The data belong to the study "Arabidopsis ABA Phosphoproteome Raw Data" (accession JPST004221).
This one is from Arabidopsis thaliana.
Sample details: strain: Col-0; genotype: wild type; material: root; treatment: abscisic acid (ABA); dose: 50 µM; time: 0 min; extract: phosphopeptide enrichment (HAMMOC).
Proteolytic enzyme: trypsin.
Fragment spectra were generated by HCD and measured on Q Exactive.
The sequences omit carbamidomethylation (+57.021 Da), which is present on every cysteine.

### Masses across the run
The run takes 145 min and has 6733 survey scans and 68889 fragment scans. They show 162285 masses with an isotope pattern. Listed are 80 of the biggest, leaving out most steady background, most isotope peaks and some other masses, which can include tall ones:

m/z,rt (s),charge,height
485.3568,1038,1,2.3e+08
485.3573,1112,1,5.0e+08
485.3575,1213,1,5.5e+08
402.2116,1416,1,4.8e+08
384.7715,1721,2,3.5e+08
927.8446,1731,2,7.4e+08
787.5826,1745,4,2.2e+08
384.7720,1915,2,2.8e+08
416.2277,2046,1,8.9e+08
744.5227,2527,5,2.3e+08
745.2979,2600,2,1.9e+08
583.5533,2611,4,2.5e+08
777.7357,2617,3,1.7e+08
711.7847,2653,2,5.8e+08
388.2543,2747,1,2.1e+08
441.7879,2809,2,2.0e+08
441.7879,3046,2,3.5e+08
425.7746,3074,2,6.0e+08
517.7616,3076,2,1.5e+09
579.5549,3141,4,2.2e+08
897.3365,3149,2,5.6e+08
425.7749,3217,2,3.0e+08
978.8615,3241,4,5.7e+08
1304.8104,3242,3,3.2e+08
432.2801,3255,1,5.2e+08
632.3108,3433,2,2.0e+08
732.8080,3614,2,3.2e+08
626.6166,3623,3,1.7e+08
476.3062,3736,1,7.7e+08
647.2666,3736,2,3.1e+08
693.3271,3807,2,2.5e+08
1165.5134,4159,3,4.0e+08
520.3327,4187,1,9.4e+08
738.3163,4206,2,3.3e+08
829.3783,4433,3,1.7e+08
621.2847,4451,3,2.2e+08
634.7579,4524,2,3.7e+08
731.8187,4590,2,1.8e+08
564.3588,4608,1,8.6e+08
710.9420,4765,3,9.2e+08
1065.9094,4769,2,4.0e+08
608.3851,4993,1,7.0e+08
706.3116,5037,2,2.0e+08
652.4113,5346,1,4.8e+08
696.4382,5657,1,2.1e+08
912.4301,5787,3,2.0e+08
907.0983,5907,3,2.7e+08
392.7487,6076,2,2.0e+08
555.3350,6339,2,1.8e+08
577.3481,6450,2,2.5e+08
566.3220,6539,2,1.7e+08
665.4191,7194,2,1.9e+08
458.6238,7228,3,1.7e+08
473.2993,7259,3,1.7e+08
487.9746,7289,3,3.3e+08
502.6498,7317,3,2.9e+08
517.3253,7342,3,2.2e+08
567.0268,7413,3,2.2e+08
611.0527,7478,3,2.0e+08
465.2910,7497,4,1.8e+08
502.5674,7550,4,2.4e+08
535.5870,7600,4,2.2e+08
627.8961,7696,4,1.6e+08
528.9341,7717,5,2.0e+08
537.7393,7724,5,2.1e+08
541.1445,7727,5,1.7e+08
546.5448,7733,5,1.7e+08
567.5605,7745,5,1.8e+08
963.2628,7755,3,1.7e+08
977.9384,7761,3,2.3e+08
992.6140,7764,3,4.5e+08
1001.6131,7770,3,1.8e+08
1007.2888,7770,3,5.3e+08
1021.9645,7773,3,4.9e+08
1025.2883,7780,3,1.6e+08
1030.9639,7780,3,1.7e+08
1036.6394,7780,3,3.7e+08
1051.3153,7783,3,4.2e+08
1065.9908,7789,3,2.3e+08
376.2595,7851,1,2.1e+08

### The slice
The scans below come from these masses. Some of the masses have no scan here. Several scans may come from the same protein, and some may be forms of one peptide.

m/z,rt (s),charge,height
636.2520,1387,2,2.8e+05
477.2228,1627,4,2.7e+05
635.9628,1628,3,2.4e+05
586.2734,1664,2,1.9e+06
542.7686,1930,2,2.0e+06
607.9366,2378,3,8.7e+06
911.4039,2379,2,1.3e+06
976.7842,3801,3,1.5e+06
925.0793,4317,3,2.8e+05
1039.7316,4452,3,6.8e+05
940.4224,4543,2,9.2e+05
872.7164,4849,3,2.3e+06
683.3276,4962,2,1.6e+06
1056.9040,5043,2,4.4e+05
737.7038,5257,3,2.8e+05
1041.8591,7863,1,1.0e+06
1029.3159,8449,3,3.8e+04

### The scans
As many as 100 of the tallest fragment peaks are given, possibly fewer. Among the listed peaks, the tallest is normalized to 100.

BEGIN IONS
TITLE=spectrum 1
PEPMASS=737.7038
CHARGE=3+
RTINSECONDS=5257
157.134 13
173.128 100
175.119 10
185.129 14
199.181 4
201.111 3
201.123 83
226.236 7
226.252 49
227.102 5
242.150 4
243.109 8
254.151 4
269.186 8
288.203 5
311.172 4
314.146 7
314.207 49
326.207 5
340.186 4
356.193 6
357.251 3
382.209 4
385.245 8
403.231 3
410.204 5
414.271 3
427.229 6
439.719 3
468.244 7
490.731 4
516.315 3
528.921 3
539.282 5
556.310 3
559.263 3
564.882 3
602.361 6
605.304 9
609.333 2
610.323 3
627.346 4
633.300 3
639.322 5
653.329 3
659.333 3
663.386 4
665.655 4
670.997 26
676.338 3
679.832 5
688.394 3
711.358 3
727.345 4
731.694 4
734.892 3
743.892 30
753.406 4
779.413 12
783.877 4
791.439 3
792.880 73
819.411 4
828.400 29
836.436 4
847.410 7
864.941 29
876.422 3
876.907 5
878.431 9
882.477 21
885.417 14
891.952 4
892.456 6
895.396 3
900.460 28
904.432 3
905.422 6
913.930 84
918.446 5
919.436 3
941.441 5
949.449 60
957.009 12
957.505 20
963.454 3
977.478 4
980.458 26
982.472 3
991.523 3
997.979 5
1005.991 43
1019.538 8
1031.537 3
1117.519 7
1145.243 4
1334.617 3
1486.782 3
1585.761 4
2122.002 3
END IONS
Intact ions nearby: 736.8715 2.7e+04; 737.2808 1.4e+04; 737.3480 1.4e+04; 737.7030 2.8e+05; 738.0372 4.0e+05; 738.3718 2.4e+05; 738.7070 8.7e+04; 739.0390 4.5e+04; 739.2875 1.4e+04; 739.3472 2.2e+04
Peak annotations:
m/z 173.128: a2
m/z 913.930: y16^2+
m/z 201.123: b2
m/z 792.880: y13^2+
m/z 949.449: y17^2+
m/z 314.207: b3
m/z 1005.991: y18^2+
m/z 743.892: y13-H3PO4^2+
m/z 864.941: y16-H3PO4^2+
m/z 828.400: y14^2+
m/z 900.460: y17-H3PO4^2+
m/z 980.458: y8
m/z 670.997: y18^3+
m/z 882.477: y8-H3PO4
m/z 957.505: y18-H3PO4^2+ isotope
m/z 885.417: y15^2+
m/z 185.129: int(LA)
m/z 157.134: int(LA-CO)
m/z 779.413: y14-H3PO4^2+
m/z 957.009: y18-H3PO4^2+
m/z 175.119: y1
m/z 605.304: int(PELQH)
m/z 385.245: b4
m/z 1019.538: y9-H3PO4
m/z 243.109: int(AGN)
m/z 314.146: int(AGNA)
m/z 1117.519: y9
m/z 468.244: int(PELQ)
m/z 905.422: y16-NH3^2+
m/z 602.361: y5
m/z 356.193: int(LAGN)
m/z 876.907: y15-NH3^2+
m/z 539.282: b6-NH3
m/z 288.203: y2
m/z 679.832: y11^2+
m/z 227.102: int(PE)
m/z 627.346: b7
m/z 836.436: y15-H3PO4^2+
m/z 242.150: int(LQ)
m/z 731.694: p-H2O^3+
m/z 783.877: y13-H2O^2+
m/z 490.731: y8^2+
m/z 340.186: int(PEL)
m/z 610.323: b7-NH3
m/z 357.251: a4
m/z 559.263: y9^2+
m/z 633.300: y17^3+
m/z 556.310: b6
m/z 1486.782: y13-H3PO4
m/z 876.422: y15-H2O^2+
m/z 609.333: b7-H2O
ID: SILAGNAPELQHPNS[Phospho]NSILR (prob. 95%)
Another precursor seems to contribute: LGEHNIDVLEGNEQFINAAK, charge 3, m/z 737.71; its peaks: y4 403.231, y5 516.315, y6 663.386, y7 791.439, b8 878.431, b9 991.523

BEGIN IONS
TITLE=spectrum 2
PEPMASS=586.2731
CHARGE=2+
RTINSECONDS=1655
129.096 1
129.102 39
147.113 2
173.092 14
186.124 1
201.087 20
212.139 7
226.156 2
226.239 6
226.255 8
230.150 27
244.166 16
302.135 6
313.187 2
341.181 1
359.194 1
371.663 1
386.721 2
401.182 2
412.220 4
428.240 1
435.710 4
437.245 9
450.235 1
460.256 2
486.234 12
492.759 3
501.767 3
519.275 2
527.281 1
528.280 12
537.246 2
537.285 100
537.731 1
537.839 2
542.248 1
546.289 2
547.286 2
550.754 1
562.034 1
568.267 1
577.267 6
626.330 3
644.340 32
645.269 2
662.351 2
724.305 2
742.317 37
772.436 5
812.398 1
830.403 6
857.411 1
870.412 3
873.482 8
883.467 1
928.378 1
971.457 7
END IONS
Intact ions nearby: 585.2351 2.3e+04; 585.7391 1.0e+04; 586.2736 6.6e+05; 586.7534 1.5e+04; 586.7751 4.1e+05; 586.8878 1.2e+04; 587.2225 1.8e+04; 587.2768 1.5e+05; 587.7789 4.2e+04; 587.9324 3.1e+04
Peak annotations:
m/z 537.285: p-H3PO4^2+
m/z 129.102: y1-H2O
m/z 742.317: y6
m/z 644.340: y6-H3PO4
m/z 230.150: int(TK)
m/z 201.087: b2
m/z 244.166: y2
m/z 173.092: a2
m/z 486.234: y8^2+
m/z 437.245: y8-H3PO4^2+
m/z 873.482: y8-H3PO4
m/z 212.139: int(TK-H2O)
m/z 971.457: y8
m/z 830.403: b8-H3PO4
m/z 577.267: p-H2O^2+
m/z 302.135: b3
m/z 772.436: y7-H3PO4
m/z 435.710: y7^2+
m/z 412.220: b4-H2O
m/z 870.412: y7
m/z 501.767: y9-H3PO4^2+
m/z 460.256: y4-H3PO4
m/z 147.113: y1
m/z 386.721: y7-H3PO4^2+
m/z 226.156: y2-H2O
m/z 724.305: y6-H2O
m/z 547.286: y5-H3PO4
m/z 645.269: y5
m/z 313.187: y3-H3PO4
m/z 550.754: y9^2+
m/z 928.378: b8
m/z 527.281: b5
m/z 341.181: int(ETK-H2O)
m/z 359.194: int(ETK)
m/z 371.663: y6^2+
ID: AETKPSFS[Phospho]PK (prob. 95%)

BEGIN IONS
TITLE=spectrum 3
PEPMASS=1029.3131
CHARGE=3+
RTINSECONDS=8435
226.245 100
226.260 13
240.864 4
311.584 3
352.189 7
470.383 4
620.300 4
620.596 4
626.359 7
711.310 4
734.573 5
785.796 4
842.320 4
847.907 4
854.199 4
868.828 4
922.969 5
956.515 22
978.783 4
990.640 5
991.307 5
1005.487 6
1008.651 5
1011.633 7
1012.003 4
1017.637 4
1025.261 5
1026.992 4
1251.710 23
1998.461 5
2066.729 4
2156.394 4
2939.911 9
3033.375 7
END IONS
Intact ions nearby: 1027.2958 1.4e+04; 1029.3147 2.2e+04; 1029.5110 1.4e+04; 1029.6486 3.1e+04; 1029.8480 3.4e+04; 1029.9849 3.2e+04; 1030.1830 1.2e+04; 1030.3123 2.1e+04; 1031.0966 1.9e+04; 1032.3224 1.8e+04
Peak annotations: no assignments
ID: unassigned

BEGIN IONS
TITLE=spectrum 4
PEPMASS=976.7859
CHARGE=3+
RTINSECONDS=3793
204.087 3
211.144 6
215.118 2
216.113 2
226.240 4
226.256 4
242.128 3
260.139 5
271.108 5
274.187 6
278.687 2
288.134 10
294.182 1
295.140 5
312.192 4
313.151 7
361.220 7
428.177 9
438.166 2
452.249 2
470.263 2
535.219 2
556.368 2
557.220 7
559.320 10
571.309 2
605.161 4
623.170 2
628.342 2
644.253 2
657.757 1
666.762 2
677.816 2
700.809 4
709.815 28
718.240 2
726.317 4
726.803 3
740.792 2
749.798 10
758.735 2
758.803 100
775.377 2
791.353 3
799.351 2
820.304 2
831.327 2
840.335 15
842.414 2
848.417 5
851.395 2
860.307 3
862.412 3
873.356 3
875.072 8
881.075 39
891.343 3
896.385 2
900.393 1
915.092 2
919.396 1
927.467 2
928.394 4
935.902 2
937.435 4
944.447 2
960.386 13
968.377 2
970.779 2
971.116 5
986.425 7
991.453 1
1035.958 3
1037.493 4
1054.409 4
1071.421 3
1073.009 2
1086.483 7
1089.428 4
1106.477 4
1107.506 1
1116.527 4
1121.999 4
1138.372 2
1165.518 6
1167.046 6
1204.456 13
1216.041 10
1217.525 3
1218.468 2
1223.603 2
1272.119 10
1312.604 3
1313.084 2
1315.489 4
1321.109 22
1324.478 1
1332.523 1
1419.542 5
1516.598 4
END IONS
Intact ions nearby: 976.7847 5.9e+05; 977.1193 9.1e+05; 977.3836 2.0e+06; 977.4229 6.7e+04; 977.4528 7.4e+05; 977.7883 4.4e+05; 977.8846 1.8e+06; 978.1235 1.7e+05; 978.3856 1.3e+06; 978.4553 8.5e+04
Peak annotations:
m/z 881.075: y25^3+
m/z 1321.109: y25^2+
m/z 288.134: b2
m/z 1216.041: y23^2+
m/z 1272.119: y25-H3PO4^2+
m/z 1086.483: y20^2+
m/z 986.425: y18^2+
m/z 1165.518: y22^2+
m/z 1167.046: y23-H3PO4^2+
m/z 260.139: a2
m/z 971.116: p-NH3^3+
m/z 312.192: int(TPL)
m/z 1037.493: y20-H3PO4^2+
m/z 937.435: y18-H3PO4^2+
m/z 1121.999: y21^2+
m/z 1116.527: y22-H3PO4^2+
m/z 1035.958: y19^2+
m/z 1312.604: y25-NH3^2+
m/z 935.902: y17^2+
m/z 970.779: p-H2O^3+
m/z 799.351: y14^2+
m/z 1073.009: y21-H3PO4^2+
m/z 470.263: int(PLTSA)
m/z 556.368: y4
m/z 571.309: int(PLTSAT)
m/z 851.395: y16-H3PO4^2+
m/z 278.687: y4^2+
m/z 1223.603: y24-H3PO4^2+
m/z 294.182: int(TPL-H2O)
ID: WTPLTSATVTASDANGSGETEES[Phospho]PKRR (prob. 75%) / WTPLTSATVTASDANGS[Phospho]GETEESPKRR (prob. 10%) / WTPLTSATVTASDANGSGET[Phospho]EESPKRR (prob. 5%)
The peaks do not settle the modification site.

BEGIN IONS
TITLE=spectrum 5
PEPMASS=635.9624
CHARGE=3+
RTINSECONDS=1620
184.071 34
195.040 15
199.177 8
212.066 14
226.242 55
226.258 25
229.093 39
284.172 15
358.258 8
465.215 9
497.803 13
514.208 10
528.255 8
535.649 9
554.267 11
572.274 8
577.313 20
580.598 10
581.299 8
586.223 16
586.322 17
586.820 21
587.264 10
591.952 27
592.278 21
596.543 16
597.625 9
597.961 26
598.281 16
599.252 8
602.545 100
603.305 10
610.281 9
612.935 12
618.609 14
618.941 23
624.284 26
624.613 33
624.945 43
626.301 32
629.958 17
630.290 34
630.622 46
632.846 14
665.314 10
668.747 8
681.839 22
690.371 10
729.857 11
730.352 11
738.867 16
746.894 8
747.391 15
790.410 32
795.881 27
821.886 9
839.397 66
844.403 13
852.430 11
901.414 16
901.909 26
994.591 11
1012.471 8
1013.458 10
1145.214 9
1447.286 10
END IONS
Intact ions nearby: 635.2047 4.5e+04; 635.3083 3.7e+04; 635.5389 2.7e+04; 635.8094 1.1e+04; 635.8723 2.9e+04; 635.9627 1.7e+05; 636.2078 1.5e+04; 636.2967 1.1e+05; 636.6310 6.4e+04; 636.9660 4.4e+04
Peak annotations:
m/z 839.397: y14^2+
m/z 630.622: p-NH3^3+ isotope
m/z 229.093: b2
m/z 630.290: p-NH3^3+
m/z 790.410: y14-H3PO4^2+
m/z 795.881: y13^2+
m/z 681.839: y11^2+
m/z 629.958: p-H2O^3+
m/z 747.391: y13-H3PO4^2+ isotope
m/z 284.172: y2
m/z 212.066: b2-NH3
m/z 632.846: y11-H3PO4^2+
m/z 497.803: y8^2+
m/z 994.591: y8
m/z 730.352: y12-NH3^2+
m/z 729.857: y12-H2O^2+
m/z 603.305: p-H3PO4^3+
m/z 581.299: y9^2+
m/z 746.894: y13-H3PO4^2+
ID: NNSNNSNS[Phospho]PHHLLLHK (prob. 85%)

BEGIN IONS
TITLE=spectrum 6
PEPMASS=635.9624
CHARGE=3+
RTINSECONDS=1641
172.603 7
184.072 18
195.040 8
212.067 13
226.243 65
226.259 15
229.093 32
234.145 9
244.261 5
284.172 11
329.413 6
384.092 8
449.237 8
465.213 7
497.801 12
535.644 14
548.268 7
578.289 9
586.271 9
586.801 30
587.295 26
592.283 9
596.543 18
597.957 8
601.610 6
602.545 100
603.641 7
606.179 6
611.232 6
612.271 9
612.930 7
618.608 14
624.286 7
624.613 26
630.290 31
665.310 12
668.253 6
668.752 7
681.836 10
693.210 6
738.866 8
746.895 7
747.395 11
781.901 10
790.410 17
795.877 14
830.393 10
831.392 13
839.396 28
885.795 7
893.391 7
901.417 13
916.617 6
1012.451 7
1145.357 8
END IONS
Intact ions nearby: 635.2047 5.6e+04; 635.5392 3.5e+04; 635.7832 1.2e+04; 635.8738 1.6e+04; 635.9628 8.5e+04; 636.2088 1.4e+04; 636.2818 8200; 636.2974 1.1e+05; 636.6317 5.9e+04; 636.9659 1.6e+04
Same precursor as scan 5 and at about the same time. Recurring here: that scan's b2, y2, y8^2+, y11^2+, y13^2+ and y14^2+.
Peak annotations:
m/z 229.093: b2
m/z 630.290: p-NH3^3+
m/z 839.396: y14^2+
m/z 790.410: y14-H3PO4^2+
m/z 795.877: y13^2+
m/z 212.067: b2-NH3
m/z 831.392: b15-H3PO4^2+
m/z 497.801: y8^2+
m/z 284.172: y2
m/z 747.395: y13-H3PO4^2+ isotope
m/z 681.836: y11^2+
m/z 830.393: y14-H2O^2+
m/z 738.866: y12^2+
m/z 746.895: y13-H3PO4^2+
ID: NNSNNSNS[Phospho]PHHLLLHK (prob. 70%) / NNSNNS[Phospho]NSPHHLLLHK (prob. 15%)
The peaks do not settle the modification site.

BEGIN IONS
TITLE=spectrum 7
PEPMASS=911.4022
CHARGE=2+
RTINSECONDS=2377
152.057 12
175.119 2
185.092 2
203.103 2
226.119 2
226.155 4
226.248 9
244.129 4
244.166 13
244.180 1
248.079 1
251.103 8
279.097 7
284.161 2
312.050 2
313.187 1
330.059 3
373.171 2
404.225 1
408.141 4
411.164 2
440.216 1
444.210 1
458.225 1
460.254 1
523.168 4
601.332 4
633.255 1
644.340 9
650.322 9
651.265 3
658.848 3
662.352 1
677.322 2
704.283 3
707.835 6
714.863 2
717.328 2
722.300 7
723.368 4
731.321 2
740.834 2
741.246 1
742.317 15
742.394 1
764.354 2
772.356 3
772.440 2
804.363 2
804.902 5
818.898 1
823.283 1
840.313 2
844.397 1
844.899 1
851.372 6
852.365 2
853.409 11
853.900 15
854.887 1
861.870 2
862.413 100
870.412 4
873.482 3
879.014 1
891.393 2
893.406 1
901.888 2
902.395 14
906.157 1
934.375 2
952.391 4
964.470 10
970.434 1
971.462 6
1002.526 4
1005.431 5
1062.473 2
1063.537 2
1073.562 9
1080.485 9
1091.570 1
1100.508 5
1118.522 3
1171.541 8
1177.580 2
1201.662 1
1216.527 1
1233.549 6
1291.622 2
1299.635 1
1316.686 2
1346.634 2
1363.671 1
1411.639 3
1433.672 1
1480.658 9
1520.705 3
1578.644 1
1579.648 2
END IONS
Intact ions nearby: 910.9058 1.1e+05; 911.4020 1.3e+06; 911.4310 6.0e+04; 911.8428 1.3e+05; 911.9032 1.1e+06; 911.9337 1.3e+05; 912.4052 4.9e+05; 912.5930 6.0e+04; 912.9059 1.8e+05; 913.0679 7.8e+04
Compared with scan 2, the neutral mass is about 650.26 Da heavier. Recurring here: scan 2's y2, y6, y7 and y8. Shifted by that mass: that scan's b3 to 952.391 (b8 here), b8 to 1578.644 (b13 here).
Peak annotations:
m/z 862.413: p-H3PO4^2+
m/z 742.317: y6
m/z 902.395: p-H2O^2+
m/z 244.166: y2
m/z 1080.485: b9
m/z 644.340: y6-H3PO4
m/z 1073.562: y10-H3PO4
m/z 1480.658: b13-H3PO4
m/z 650.322: y11^2+
m/z 1171.541: y10
m/z 251.103: a2
m/z 279.097: b2
m/z 722.300: b6
m/z 971.462: y8
m/z 707.835: y12^2+
m/z 1100.508: y9
m/z 804.902: y14-H3PO4^2+
m/z 952.391: b8
m/z 244.129: int(DK)
m/z 1002.526: y9-H3PO4
m/z 723.368: y13-H3PO4^2+
m/z 870.412: y7
m/z 408.141: b3
m/z 523.168: b4
m/z 226.155: y2-H2O
m/z 601.332: y11-H3PO4^2+
m/z 704.283: b6-H2O
m/z 651.265: b5
m/z 873.482: y8-H3PO4
m/z 658.848: y12-H3PO4^2+
m/z 1411.639: b12
m/z 772.356: y13^2+
m/z 411.164: y3
m/z 185.092: int(PS)
m/z 740.834: b13-H3PO4^2+
m/z 1579.648: b13 isotope
m/z 1062.473: b9-H2O
m/z 1316.686: y12-H3PO4
m/z 772.440: y7-H3PO4
m/z 934.375: b8-H2O
m/z 373.171: int(EDK)
m/z 313.187: y3-H3PO4
m/z 460.254: y4-H3PO4
m/z 1299.635: y11
m/z 444.210: int(EDKA)
m/z 633.255: b5-H2O
m/z 1578.644: b13
m/z 1201.662: y11-H3PO4
ID: DYEDKAETKPSFS[Phospho]PK (prob. 99%)
Another precursor seems to contribute: GDGNDANNVLSSGSEAASR, charge 2, m/z 910.90; its peaks: y1 175.119, y4 404.225, y7 677.322, y8 764.354, y10 964.470, y11 1063.537, y12 1177.580, y13 1291.622

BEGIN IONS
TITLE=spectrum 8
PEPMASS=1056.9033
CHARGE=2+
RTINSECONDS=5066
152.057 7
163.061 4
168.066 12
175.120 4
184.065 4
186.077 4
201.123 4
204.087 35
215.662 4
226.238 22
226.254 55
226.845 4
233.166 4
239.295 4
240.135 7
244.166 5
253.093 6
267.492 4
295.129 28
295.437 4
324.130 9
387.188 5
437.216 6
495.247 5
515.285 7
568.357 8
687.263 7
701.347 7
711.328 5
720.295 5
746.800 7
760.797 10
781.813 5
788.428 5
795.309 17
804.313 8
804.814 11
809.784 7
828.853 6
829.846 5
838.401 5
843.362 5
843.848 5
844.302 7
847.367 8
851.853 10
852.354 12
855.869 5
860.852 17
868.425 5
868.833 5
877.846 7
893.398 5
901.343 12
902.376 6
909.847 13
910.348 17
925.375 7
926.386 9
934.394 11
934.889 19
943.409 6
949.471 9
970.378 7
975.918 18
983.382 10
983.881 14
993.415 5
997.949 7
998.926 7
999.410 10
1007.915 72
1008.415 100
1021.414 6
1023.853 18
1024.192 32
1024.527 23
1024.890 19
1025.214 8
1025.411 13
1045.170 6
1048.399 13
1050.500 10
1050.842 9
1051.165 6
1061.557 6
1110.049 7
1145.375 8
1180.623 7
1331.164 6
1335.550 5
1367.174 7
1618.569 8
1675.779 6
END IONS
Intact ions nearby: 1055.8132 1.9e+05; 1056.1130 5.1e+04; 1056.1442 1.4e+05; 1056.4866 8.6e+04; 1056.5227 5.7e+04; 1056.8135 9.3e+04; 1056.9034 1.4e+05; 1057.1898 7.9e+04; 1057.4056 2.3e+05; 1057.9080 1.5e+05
Peak annotations: no assignments
ID: none found

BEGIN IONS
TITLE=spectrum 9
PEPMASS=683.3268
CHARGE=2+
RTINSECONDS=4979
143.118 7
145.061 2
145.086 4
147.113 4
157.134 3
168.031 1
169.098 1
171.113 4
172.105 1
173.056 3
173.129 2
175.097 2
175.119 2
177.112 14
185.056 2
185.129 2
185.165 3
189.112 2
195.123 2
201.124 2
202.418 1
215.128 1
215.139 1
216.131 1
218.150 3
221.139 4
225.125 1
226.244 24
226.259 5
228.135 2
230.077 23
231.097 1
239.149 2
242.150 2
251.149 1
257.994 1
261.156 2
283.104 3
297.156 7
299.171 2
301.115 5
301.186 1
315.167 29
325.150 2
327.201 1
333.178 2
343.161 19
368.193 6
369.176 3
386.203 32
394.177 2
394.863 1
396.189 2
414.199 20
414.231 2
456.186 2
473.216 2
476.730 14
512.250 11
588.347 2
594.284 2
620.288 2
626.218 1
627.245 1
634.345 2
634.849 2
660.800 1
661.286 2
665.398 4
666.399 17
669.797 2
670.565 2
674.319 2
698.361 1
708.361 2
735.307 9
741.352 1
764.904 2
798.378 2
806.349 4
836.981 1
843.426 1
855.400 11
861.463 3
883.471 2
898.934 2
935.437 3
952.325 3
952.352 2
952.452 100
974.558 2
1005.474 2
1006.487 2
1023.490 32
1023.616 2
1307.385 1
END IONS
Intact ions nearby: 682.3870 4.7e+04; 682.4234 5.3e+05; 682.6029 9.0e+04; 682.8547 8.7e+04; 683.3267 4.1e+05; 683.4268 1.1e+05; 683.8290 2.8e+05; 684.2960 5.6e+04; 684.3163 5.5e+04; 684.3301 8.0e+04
Peak annotations:
m/z 952.452: y9
m/z 1023.490: y10
m/z 386.203: a5
m/z 315.167: y3-H2O
m/z 230.077: b3
m/z 414.199: b5
m/z 343.161: b4
m/z 476.730: y9^2+
m/z 512.250: y10^2+
m/z 855.400: y8
m/z 143.118: int(GI-CO)
m/z 171.113: int(GI)
m/z 147.113: y1
m/z 218.150: y2
m/z 173.056: b2
m/z 157.134: int(IA-CO)
m/z 594.284: y5
m/z 674.319: p-H2O^2+
m/z 1005.474: y10-H2O
m/z 201.124: y2-NH3
m/z 228.135: int(GGI)
m/z 242.150: int(GIA)
m/z 145.061: a2
m/z 333.178: y3
m/z 396.189: b5-H2O
m/z 185.129: int(IA)
m/z 620.288: int(PGGFNF)
m/z 299.171: int(GGIA)
m/z 325.150: b4-H2O
m/z 798.378: y7
m/z 473.216: int(PGGFN)
m/z 169.098: int(AP)
m/z 741.352: y6
ID: N[Deamidated]GGIAPGGFNFDAK (prob. 99%)

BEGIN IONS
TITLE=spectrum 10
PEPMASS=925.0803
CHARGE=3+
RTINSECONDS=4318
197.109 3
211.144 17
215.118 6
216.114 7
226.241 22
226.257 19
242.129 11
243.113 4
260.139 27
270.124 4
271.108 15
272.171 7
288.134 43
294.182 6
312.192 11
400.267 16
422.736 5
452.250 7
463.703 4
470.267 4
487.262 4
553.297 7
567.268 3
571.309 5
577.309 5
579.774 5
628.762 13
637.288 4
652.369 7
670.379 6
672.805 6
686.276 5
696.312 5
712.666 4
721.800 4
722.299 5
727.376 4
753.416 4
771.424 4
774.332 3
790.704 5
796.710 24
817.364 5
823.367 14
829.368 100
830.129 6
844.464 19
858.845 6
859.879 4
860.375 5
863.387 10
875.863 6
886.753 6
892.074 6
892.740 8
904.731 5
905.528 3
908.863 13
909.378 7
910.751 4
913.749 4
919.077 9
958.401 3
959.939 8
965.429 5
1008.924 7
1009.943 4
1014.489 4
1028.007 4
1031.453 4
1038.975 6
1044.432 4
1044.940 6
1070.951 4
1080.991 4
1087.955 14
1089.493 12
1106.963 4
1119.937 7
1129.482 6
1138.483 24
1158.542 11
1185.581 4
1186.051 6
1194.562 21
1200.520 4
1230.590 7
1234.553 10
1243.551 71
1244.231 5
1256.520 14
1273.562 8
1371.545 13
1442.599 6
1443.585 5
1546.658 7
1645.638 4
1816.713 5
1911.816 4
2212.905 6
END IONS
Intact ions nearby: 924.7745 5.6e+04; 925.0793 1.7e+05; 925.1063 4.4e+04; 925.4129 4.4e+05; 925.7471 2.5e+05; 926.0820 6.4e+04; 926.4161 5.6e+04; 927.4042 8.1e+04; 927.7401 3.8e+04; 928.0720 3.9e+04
Peak annotations:
m/z 829.368: y24^3+
m/z 1243.551: y24^2+
m/z 288.134: b2
m/z 260.139: a2
m/z 1138.483: y22^2+
m/z 1194.562: y24-H3PO4^2+
m/z 211.144: int(PL)
m/z 400.267: y3
m/z 1087.955: y21^2+
m/z 1256.520: y11
m/z 908.863: y17^2+
m/z 1371.545: y12
m/z 628.762: y11^2+
m/z 1089.493: y22-H3PO4^2+
m/z 312.192: int(TPL)
m/z 1158.542: y11-H3PO4
m/z 1234.553: y24-H2O^2+
m/z 919.077: p-H2O^3+
m/z 1273.562: y12-H3PO4
m/z 959.939: y19-H3PO4^2+
m/z 1008.924: y19^2+
m/z 1546.658: y15-H3PO4
m/z 909.378: y7-NH3
m/z 1038.975: y21-H3PO4^2+
m/z 672.805: y13-H3PO4^2+
m/z 1044.940: y20^2+ isotope
m/z 1129.482: y22-H2O^2+
m/z 294.182: int(TPL-H2O)
m/z 686.276: y12^2+
m/z 1816.713: y17
m/z 860.375: y17-H3PO4^2+ isotope
m/z 579.774: y11-H3PO4^2+
m/z 696.312: y5
m/z 722.299: y13^2+ isotope
m/z 571.309: int(PLTSAT)
m/z 637.288: y12-H3PO4^2+
m/z 1014.489: y9-H3PO4
m/z 463.703: y7^2+
m/z 721.800: y13^2+
m/z 859.879: y17-H3PO4^2+
m/z 1044.432: y20^2+
m/z 270.124: b2-H2O
m/z 727.376: y6-H3PO4
m/z 567.268: y4
m/z 958.401: y18^2+
ID: WTPLTSATVTASDAN[Deamidated]GSGETEES[Phospho]PKR (prob. 90%)

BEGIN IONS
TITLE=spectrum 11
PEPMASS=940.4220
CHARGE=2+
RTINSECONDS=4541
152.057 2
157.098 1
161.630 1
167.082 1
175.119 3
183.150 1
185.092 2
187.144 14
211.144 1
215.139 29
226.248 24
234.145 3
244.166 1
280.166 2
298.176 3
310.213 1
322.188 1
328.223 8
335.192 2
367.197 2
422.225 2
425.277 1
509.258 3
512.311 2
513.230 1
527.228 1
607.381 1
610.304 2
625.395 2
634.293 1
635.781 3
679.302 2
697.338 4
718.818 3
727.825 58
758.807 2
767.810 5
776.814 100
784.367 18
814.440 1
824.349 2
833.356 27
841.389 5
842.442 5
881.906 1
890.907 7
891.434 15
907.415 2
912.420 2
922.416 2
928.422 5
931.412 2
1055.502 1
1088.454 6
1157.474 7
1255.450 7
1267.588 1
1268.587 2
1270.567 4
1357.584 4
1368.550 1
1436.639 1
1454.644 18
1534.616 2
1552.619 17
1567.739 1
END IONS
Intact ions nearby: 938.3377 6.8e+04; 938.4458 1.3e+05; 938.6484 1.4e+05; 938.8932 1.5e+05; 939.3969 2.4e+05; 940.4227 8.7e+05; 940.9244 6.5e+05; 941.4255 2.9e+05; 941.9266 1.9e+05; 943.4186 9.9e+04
Peak annotations:
m/z 776.814: y15^2+
m/z 727.825: y15-H3PO4^2+
m/z 215.139: b2
m/z 833.356: y16^2+
m/z 1454.644: y15-H3PO4
m/z 784.367: y8
m/z 1552.619: y15
m/z 891.434: p-H3PO4^2+
m/z 187.144: a2
m/z 328.223: b3
m/z 1255.450: y12
m/z 1157.474: y12-H3PO4
m/z 1088.454: y11
m/z 841.389: y9
m/z 767.810: y15-H2O^2+
m/z 928.422: y10
m/z 1270.567: y13-H3PO4
m/z 1357.584: y14-H3PO4
m/z 697.338: y7
m/z 635.781: y13-H3PO4^2+
m/z 234.145: y2
m/z 509.258: y5
m/z 298.176: int(LPS)
m/z 422.225: y4
m/z 185.092: int(PS)
m/z 1534.616: y15-H2O
m/z 280.166: int(LPS-H2O)
m/z 931.412: p-H2O^2+
m/z 610.304: y6
m/z 335.192: y3
m/z 679.302: y14-H3PO4^2+
m/z 512.311: b5
m/z 625.395: b6
m/z 1567.739: y16-H3PO4
m/z 425.277: b4
m/z 310.213: b3-H2O
m/z 607.381: b6-H2O
m/z 183.150: int(LP-CO)
m/z 211.144: int(LP)
m/z 167.082: int(PS-H2O)
m/z 157.098: int(PS-CO)
ID: TLLPSLS[Phospho]CSGSSTSSTSK (prob. 99%)

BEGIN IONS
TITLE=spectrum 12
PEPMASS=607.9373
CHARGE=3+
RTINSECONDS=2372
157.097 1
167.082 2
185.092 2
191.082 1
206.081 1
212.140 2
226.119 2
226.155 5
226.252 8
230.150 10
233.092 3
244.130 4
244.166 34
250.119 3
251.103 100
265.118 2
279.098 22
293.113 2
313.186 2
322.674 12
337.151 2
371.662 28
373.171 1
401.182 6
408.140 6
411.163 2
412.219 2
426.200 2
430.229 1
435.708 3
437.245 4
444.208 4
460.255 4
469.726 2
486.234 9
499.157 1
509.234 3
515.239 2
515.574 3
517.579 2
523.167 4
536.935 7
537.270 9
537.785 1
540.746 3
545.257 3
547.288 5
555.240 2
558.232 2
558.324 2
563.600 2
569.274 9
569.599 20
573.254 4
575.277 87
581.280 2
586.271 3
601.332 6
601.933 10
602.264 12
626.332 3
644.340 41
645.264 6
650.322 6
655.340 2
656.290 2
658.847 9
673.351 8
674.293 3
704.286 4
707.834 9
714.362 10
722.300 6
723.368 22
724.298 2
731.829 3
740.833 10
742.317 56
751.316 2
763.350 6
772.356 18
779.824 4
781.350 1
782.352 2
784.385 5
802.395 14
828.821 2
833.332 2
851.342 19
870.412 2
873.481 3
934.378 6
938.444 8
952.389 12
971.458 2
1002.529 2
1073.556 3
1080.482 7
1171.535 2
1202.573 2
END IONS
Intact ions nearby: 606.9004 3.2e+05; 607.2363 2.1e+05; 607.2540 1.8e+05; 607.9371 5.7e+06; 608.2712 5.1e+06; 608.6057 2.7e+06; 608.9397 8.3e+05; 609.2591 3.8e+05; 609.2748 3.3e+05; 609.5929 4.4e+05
Same neutral mass as scan 7, at another charge and at about the same time. Recurring here: scan 7's y3, y6, y7, y8, y10, y11^2+, y12^2+ and y13^2+.
Peak annotations:
m/z 251.103: a2
m/z 575.277: p-H3PO4^3+
m/z 742.317: y6
m/z 644.340: y6-H3PO4
m/z 244.166: y2
m/z 371.662: y6^2+
m/z 723.368: y13-H3PO4^2+
m/z 279.098: b2
m/z 851.342: b7
m/z 772.356: y13^2+
m/z 322.674: y6-H3PO4^2+
m/z 602.264: p-NH3^3+
m/z 952.389: b8
m/z 230.150: int(TK)
m/z 740.833: b13-H3PO4^2+
m/z 601.933: p-H2O^3+
m/z 486.234: y8^2+
m/z 707.834: y12^2+
m/z 658.847: y12-H3PO4^2+
m/z 1080.482: b9
m/z 408.140: b3
m/z 601.332: y11-H3PO4^2+
m/z 763.350: y13-H2O^2+
m/z 645.264: y5
m/z 650.322: y11^2+
m/z 934.378: b8-H2O
m/z 722.300: b6
m/z 547.288: y5-H3PO4
m/z 226.155: y2-H2O
m/z 460.255: y4-H3PO4
m/z 523.167: b4
m/z 444.208: int(EDKA)
m/z 244.130: int(DK)
m/z 437.245: y8-H3PO4^2+
m/z 704.286: b6-H2O
m/z 515.574: y13^3+ isotope
m/z 1073.556: y10-H3PO4
m/z 586.271: y10^2+
m/z 873.481: y8-H3PO4
m/z 540.746: b9^2+
m/z 435.708: y7^2+
m/z 185.092: int(PS)
m/z 212.140: int(TK-H2O)
m/z 1002.529: y9-H3PO4
m/z 313.186: y3-H3PO4
m/z 1171.535: y10
m/z 971.458: y8
m/z 515.239: y13^3+
m/z 293.113: int(YE)
m/z 265.118: int(YE-CO)
m/z 833.332: b7-H2O
m/z 411.163: y3
m/z 870.412: y7
m/z 558.232: y4
m/z 167.082: int(PS-H2O)
m/z 499.157: int(PSFS[Phospho])
m/z 430.229: int(KAET)
m/z 373.171: int(EDK)
m/z 157.097: y3-H3PO4^2+
ID: DYEDKAETKPSFS[Phospho]PK (prob. 99%)

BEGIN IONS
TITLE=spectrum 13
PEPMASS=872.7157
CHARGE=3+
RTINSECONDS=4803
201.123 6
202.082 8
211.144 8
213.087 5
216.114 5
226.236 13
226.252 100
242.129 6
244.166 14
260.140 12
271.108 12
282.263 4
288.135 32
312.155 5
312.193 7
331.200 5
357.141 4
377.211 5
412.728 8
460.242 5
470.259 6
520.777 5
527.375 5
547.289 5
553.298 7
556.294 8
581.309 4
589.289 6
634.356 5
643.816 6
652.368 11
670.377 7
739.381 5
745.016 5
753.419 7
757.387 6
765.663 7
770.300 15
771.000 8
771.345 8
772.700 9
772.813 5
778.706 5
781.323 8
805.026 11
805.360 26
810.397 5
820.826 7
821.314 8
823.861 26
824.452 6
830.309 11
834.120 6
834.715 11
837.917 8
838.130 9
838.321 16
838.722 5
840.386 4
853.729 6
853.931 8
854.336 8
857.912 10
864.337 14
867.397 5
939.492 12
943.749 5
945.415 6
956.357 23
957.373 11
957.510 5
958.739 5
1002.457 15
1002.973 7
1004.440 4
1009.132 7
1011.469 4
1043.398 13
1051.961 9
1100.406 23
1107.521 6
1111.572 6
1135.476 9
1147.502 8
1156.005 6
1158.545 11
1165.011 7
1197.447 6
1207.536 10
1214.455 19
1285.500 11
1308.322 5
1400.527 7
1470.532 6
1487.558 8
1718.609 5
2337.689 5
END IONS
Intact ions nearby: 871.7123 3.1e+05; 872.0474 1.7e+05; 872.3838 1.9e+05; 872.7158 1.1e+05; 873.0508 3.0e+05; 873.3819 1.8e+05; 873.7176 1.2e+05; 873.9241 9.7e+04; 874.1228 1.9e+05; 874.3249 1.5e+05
Against scan 10, the neutral mass is about 157.09 Da lighter. The peaks in common include that scan's b2. Shifted by that mass, divided by the ion's charge: that scan's y12 to 1214.455 (y11 here), y24^2+ to 1165.011 (y23^2+ here).
Peak annotations:
m/z 288.135: b2
m/z 1100.406: y10
m/z 956.357: y8
m/z 1214.455: y11
m/z 770.300: y6
m/z 244.166: y2
m/z 1043.398: y9
m/z 260.140: a2
m/z 939.492: b9-H2O
m/z 1285.500: y12
m/z 202.082: int(GSG)
m/z 1487.558: y14
m/z 821.314: y16-H2O^2+
m/z 1165.011: y23^2+
m/z 1400.527: y13
m/z 312.193: int(TPL)
m/z 470.259: int(PLTSA)
m/z 1470.532: y14-NH3
m/z 757.387: b7
m/z 945.415: y9-H3PO4
m/z 1197.447: y11-NH3
m/z 1111.572: b11-H2O
m/z 589.289: y5
m/z 1156.005: y23-H2O^2+
m/z 739.381: b7-H2O
m/z 957.510: b9
m/z 331.200: y3
m/z 460.242: y4
m/z 581.309: b5-H2O
ID: WTPLTSATVTASDANGSGET[Phospho]EESPK (prob. 98%)

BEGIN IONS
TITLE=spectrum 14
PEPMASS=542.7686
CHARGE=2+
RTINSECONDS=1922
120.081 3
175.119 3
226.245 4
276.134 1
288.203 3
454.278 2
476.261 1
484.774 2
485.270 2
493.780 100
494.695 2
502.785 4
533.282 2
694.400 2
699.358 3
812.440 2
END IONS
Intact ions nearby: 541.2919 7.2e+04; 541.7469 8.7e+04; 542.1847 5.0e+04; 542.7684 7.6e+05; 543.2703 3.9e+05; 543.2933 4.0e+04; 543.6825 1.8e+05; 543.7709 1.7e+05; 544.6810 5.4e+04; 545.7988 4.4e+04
Peak annotations:
m/z 493.780: p-H3PO4^2+
m/z 288.203: y2
m/z 175.119: y1
m/z 699.358: b6-H3PO4
m/z 120.081: imm F
m/z 454.278: y4-H3PO4
m/z 533.282: b4
m/z 812.440: b7-H3PO4
m/z 276.134: b2
ID: FQTRPS[Phospho]IR (prob. 98%)

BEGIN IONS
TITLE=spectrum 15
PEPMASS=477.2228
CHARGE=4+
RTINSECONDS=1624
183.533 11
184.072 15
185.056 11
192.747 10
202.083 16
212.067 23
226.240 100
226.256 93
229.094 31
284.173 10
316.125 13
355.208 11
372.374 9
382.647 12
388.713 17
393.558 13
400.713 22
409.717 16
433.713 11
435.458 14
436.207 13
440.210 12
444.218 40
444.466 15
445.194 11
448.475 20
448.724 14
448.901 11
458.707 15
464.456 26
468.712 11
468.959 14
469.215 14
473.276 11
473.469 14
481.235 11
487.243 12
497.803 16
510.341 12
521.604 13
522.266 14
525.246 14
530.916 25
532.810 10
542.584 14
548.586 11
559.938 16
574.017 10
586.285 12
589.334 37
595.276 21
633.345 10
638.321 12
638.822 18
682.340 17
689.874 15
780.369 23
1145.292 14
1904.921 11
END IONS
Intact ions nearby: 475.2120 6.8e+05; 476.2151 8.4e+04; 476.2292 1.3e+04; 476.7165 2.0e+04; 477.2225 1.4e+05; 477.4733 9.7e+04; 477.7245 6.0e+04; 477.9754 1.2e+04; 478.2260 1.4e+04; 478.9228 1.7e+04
Same neutral mass as scan 5, at another charge and at about the same time. Shared peaks include scan 5's b2, y2 and y8^2+.
Peak annotations:
m/z 589.334: y10-H3PO4^2+
m/z 229.094: b2
m/z 530.916: y13^3+
m/z 212.067: b2-NH3
m/z 638.822: y10^2+ isotope
m/z 559.938: y14^3+
m/z 497.803: y8^2+
m/z 689.874: y12-H3PO4^2+
m/z 316.125: b3
m/z 638.321: y10^2+
m/z 510.341: y4
m/z 284.173: y2
ID: NNSNNSNS[Phospho]PHHLLLHK (prob. 90%)

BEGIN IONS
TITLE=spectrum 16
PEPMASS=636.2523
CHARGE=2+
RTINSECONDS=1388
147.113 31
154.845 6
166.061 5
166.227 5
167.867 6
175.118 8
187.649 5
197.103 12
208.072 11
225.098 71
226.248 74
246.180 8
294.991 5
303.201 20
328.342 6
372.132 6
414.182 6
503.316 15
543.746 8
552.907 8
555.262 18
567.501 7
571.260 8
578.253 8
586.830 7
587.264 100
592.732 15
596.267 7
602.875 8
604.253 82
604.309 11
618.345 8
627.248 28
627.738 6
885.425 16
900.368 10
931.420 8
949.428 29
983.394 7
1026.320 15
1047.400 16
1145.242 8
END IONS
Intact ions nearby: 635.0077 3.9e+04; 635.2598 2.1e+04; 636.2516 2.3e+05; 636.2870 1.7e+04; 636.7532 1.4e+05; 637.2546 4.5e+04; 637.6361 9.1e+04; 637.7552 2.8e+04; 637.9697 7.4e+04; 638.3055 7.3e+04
Peak annotations:
m/z 587.264: p-H3PO4^2+
m/z 604.253: p-CH4SO^2+
m/z 225.098: b2
m/z 147.113: y1
m/z 949.428: y9-H3PO4
m/z 627.248: p-H2O^2+
m/z 303.201: y3
m/z 1047.400: y9
m/z 1026.320: b9
m/z 592.732: y10^2+
m/z 503.316: y5
m/z 197.103: a2
m/z 900.368: y8
m/z 618.345: y6
m/z 246.180: y2
m/z 543.746: y10-H3PO4^2+
m/z 372.132: b3
m/z 627.738: p-NH3^2+
ID: SHM[Oxidation]S[Phospho]DDSLGVK (prob. 99%)

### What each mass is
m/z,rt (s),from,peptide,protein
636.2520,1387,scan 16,SHM[Oxidation]S[Phospho]DDSLGVK,EIN4
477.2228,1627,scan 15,NNSNNSNS[Phospho]PHHLLLHK,MCO15.16
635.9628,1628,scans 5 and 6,NNSNNSNS[Phospho]PHHLLLHK,MCO15.16
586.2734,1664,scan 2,AETKPSFS[Phospho]PK,TDX
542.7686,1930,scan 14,FQTRPS[Phospho]IR,EIN4
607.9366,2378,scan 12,DYEDKAETKPSFS[Phospho]PK,TDX
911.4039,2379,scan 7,DYEDKAETKPSFS[Phospho]PK,TDX
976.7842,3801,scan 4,WTPLTSATVTASDANGSGETEES[Phospho]PKRR (site uncertain),MCO15.16
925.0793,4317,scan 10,WTPLTSATVTASDAN[Deamidated]GSGETEES[Phospho]PKR,MCO15.16
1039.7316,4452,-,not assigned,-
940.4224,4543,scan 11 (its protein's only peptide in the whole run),TLLPSLS[Phospho]CSGSSTSSTSK,MES15 (rests on one peptide)
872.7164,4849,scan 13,WTPLTSATVTASDANGSGET[Phospho]EESPK,MCO15.16
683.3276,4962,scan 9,N[Deamidated]GGIAPGGFNFDAK,XYLA
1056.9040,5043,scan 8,not assigned,-
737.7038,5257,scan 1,SILAGNAPELQHPNS[Phospho]NSILR,EIN4
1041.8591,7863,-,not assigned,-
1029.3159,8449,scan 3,not assigned,-

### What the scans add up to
- Scans 1, 14 and 16: 3 peptides of Protein EIN4 (EIN4, Q9ZTP3). These scans cover residues 530-540, 612-619 and 621-640 of its 766 residues.
- Scans 2, 7 and 12: 2 peptides of TPR repeat-containing thioredoxin TDX (TDX, Q8VWG7). These scans cover residues 52-66 of its 380 residues.
- Scans 4, 5, 6, 10, 13 and 15: 4 peptides of At5g55210 (MCO15.16, Q9FLP2). These scans cover residues 55-97 of its 168 residues.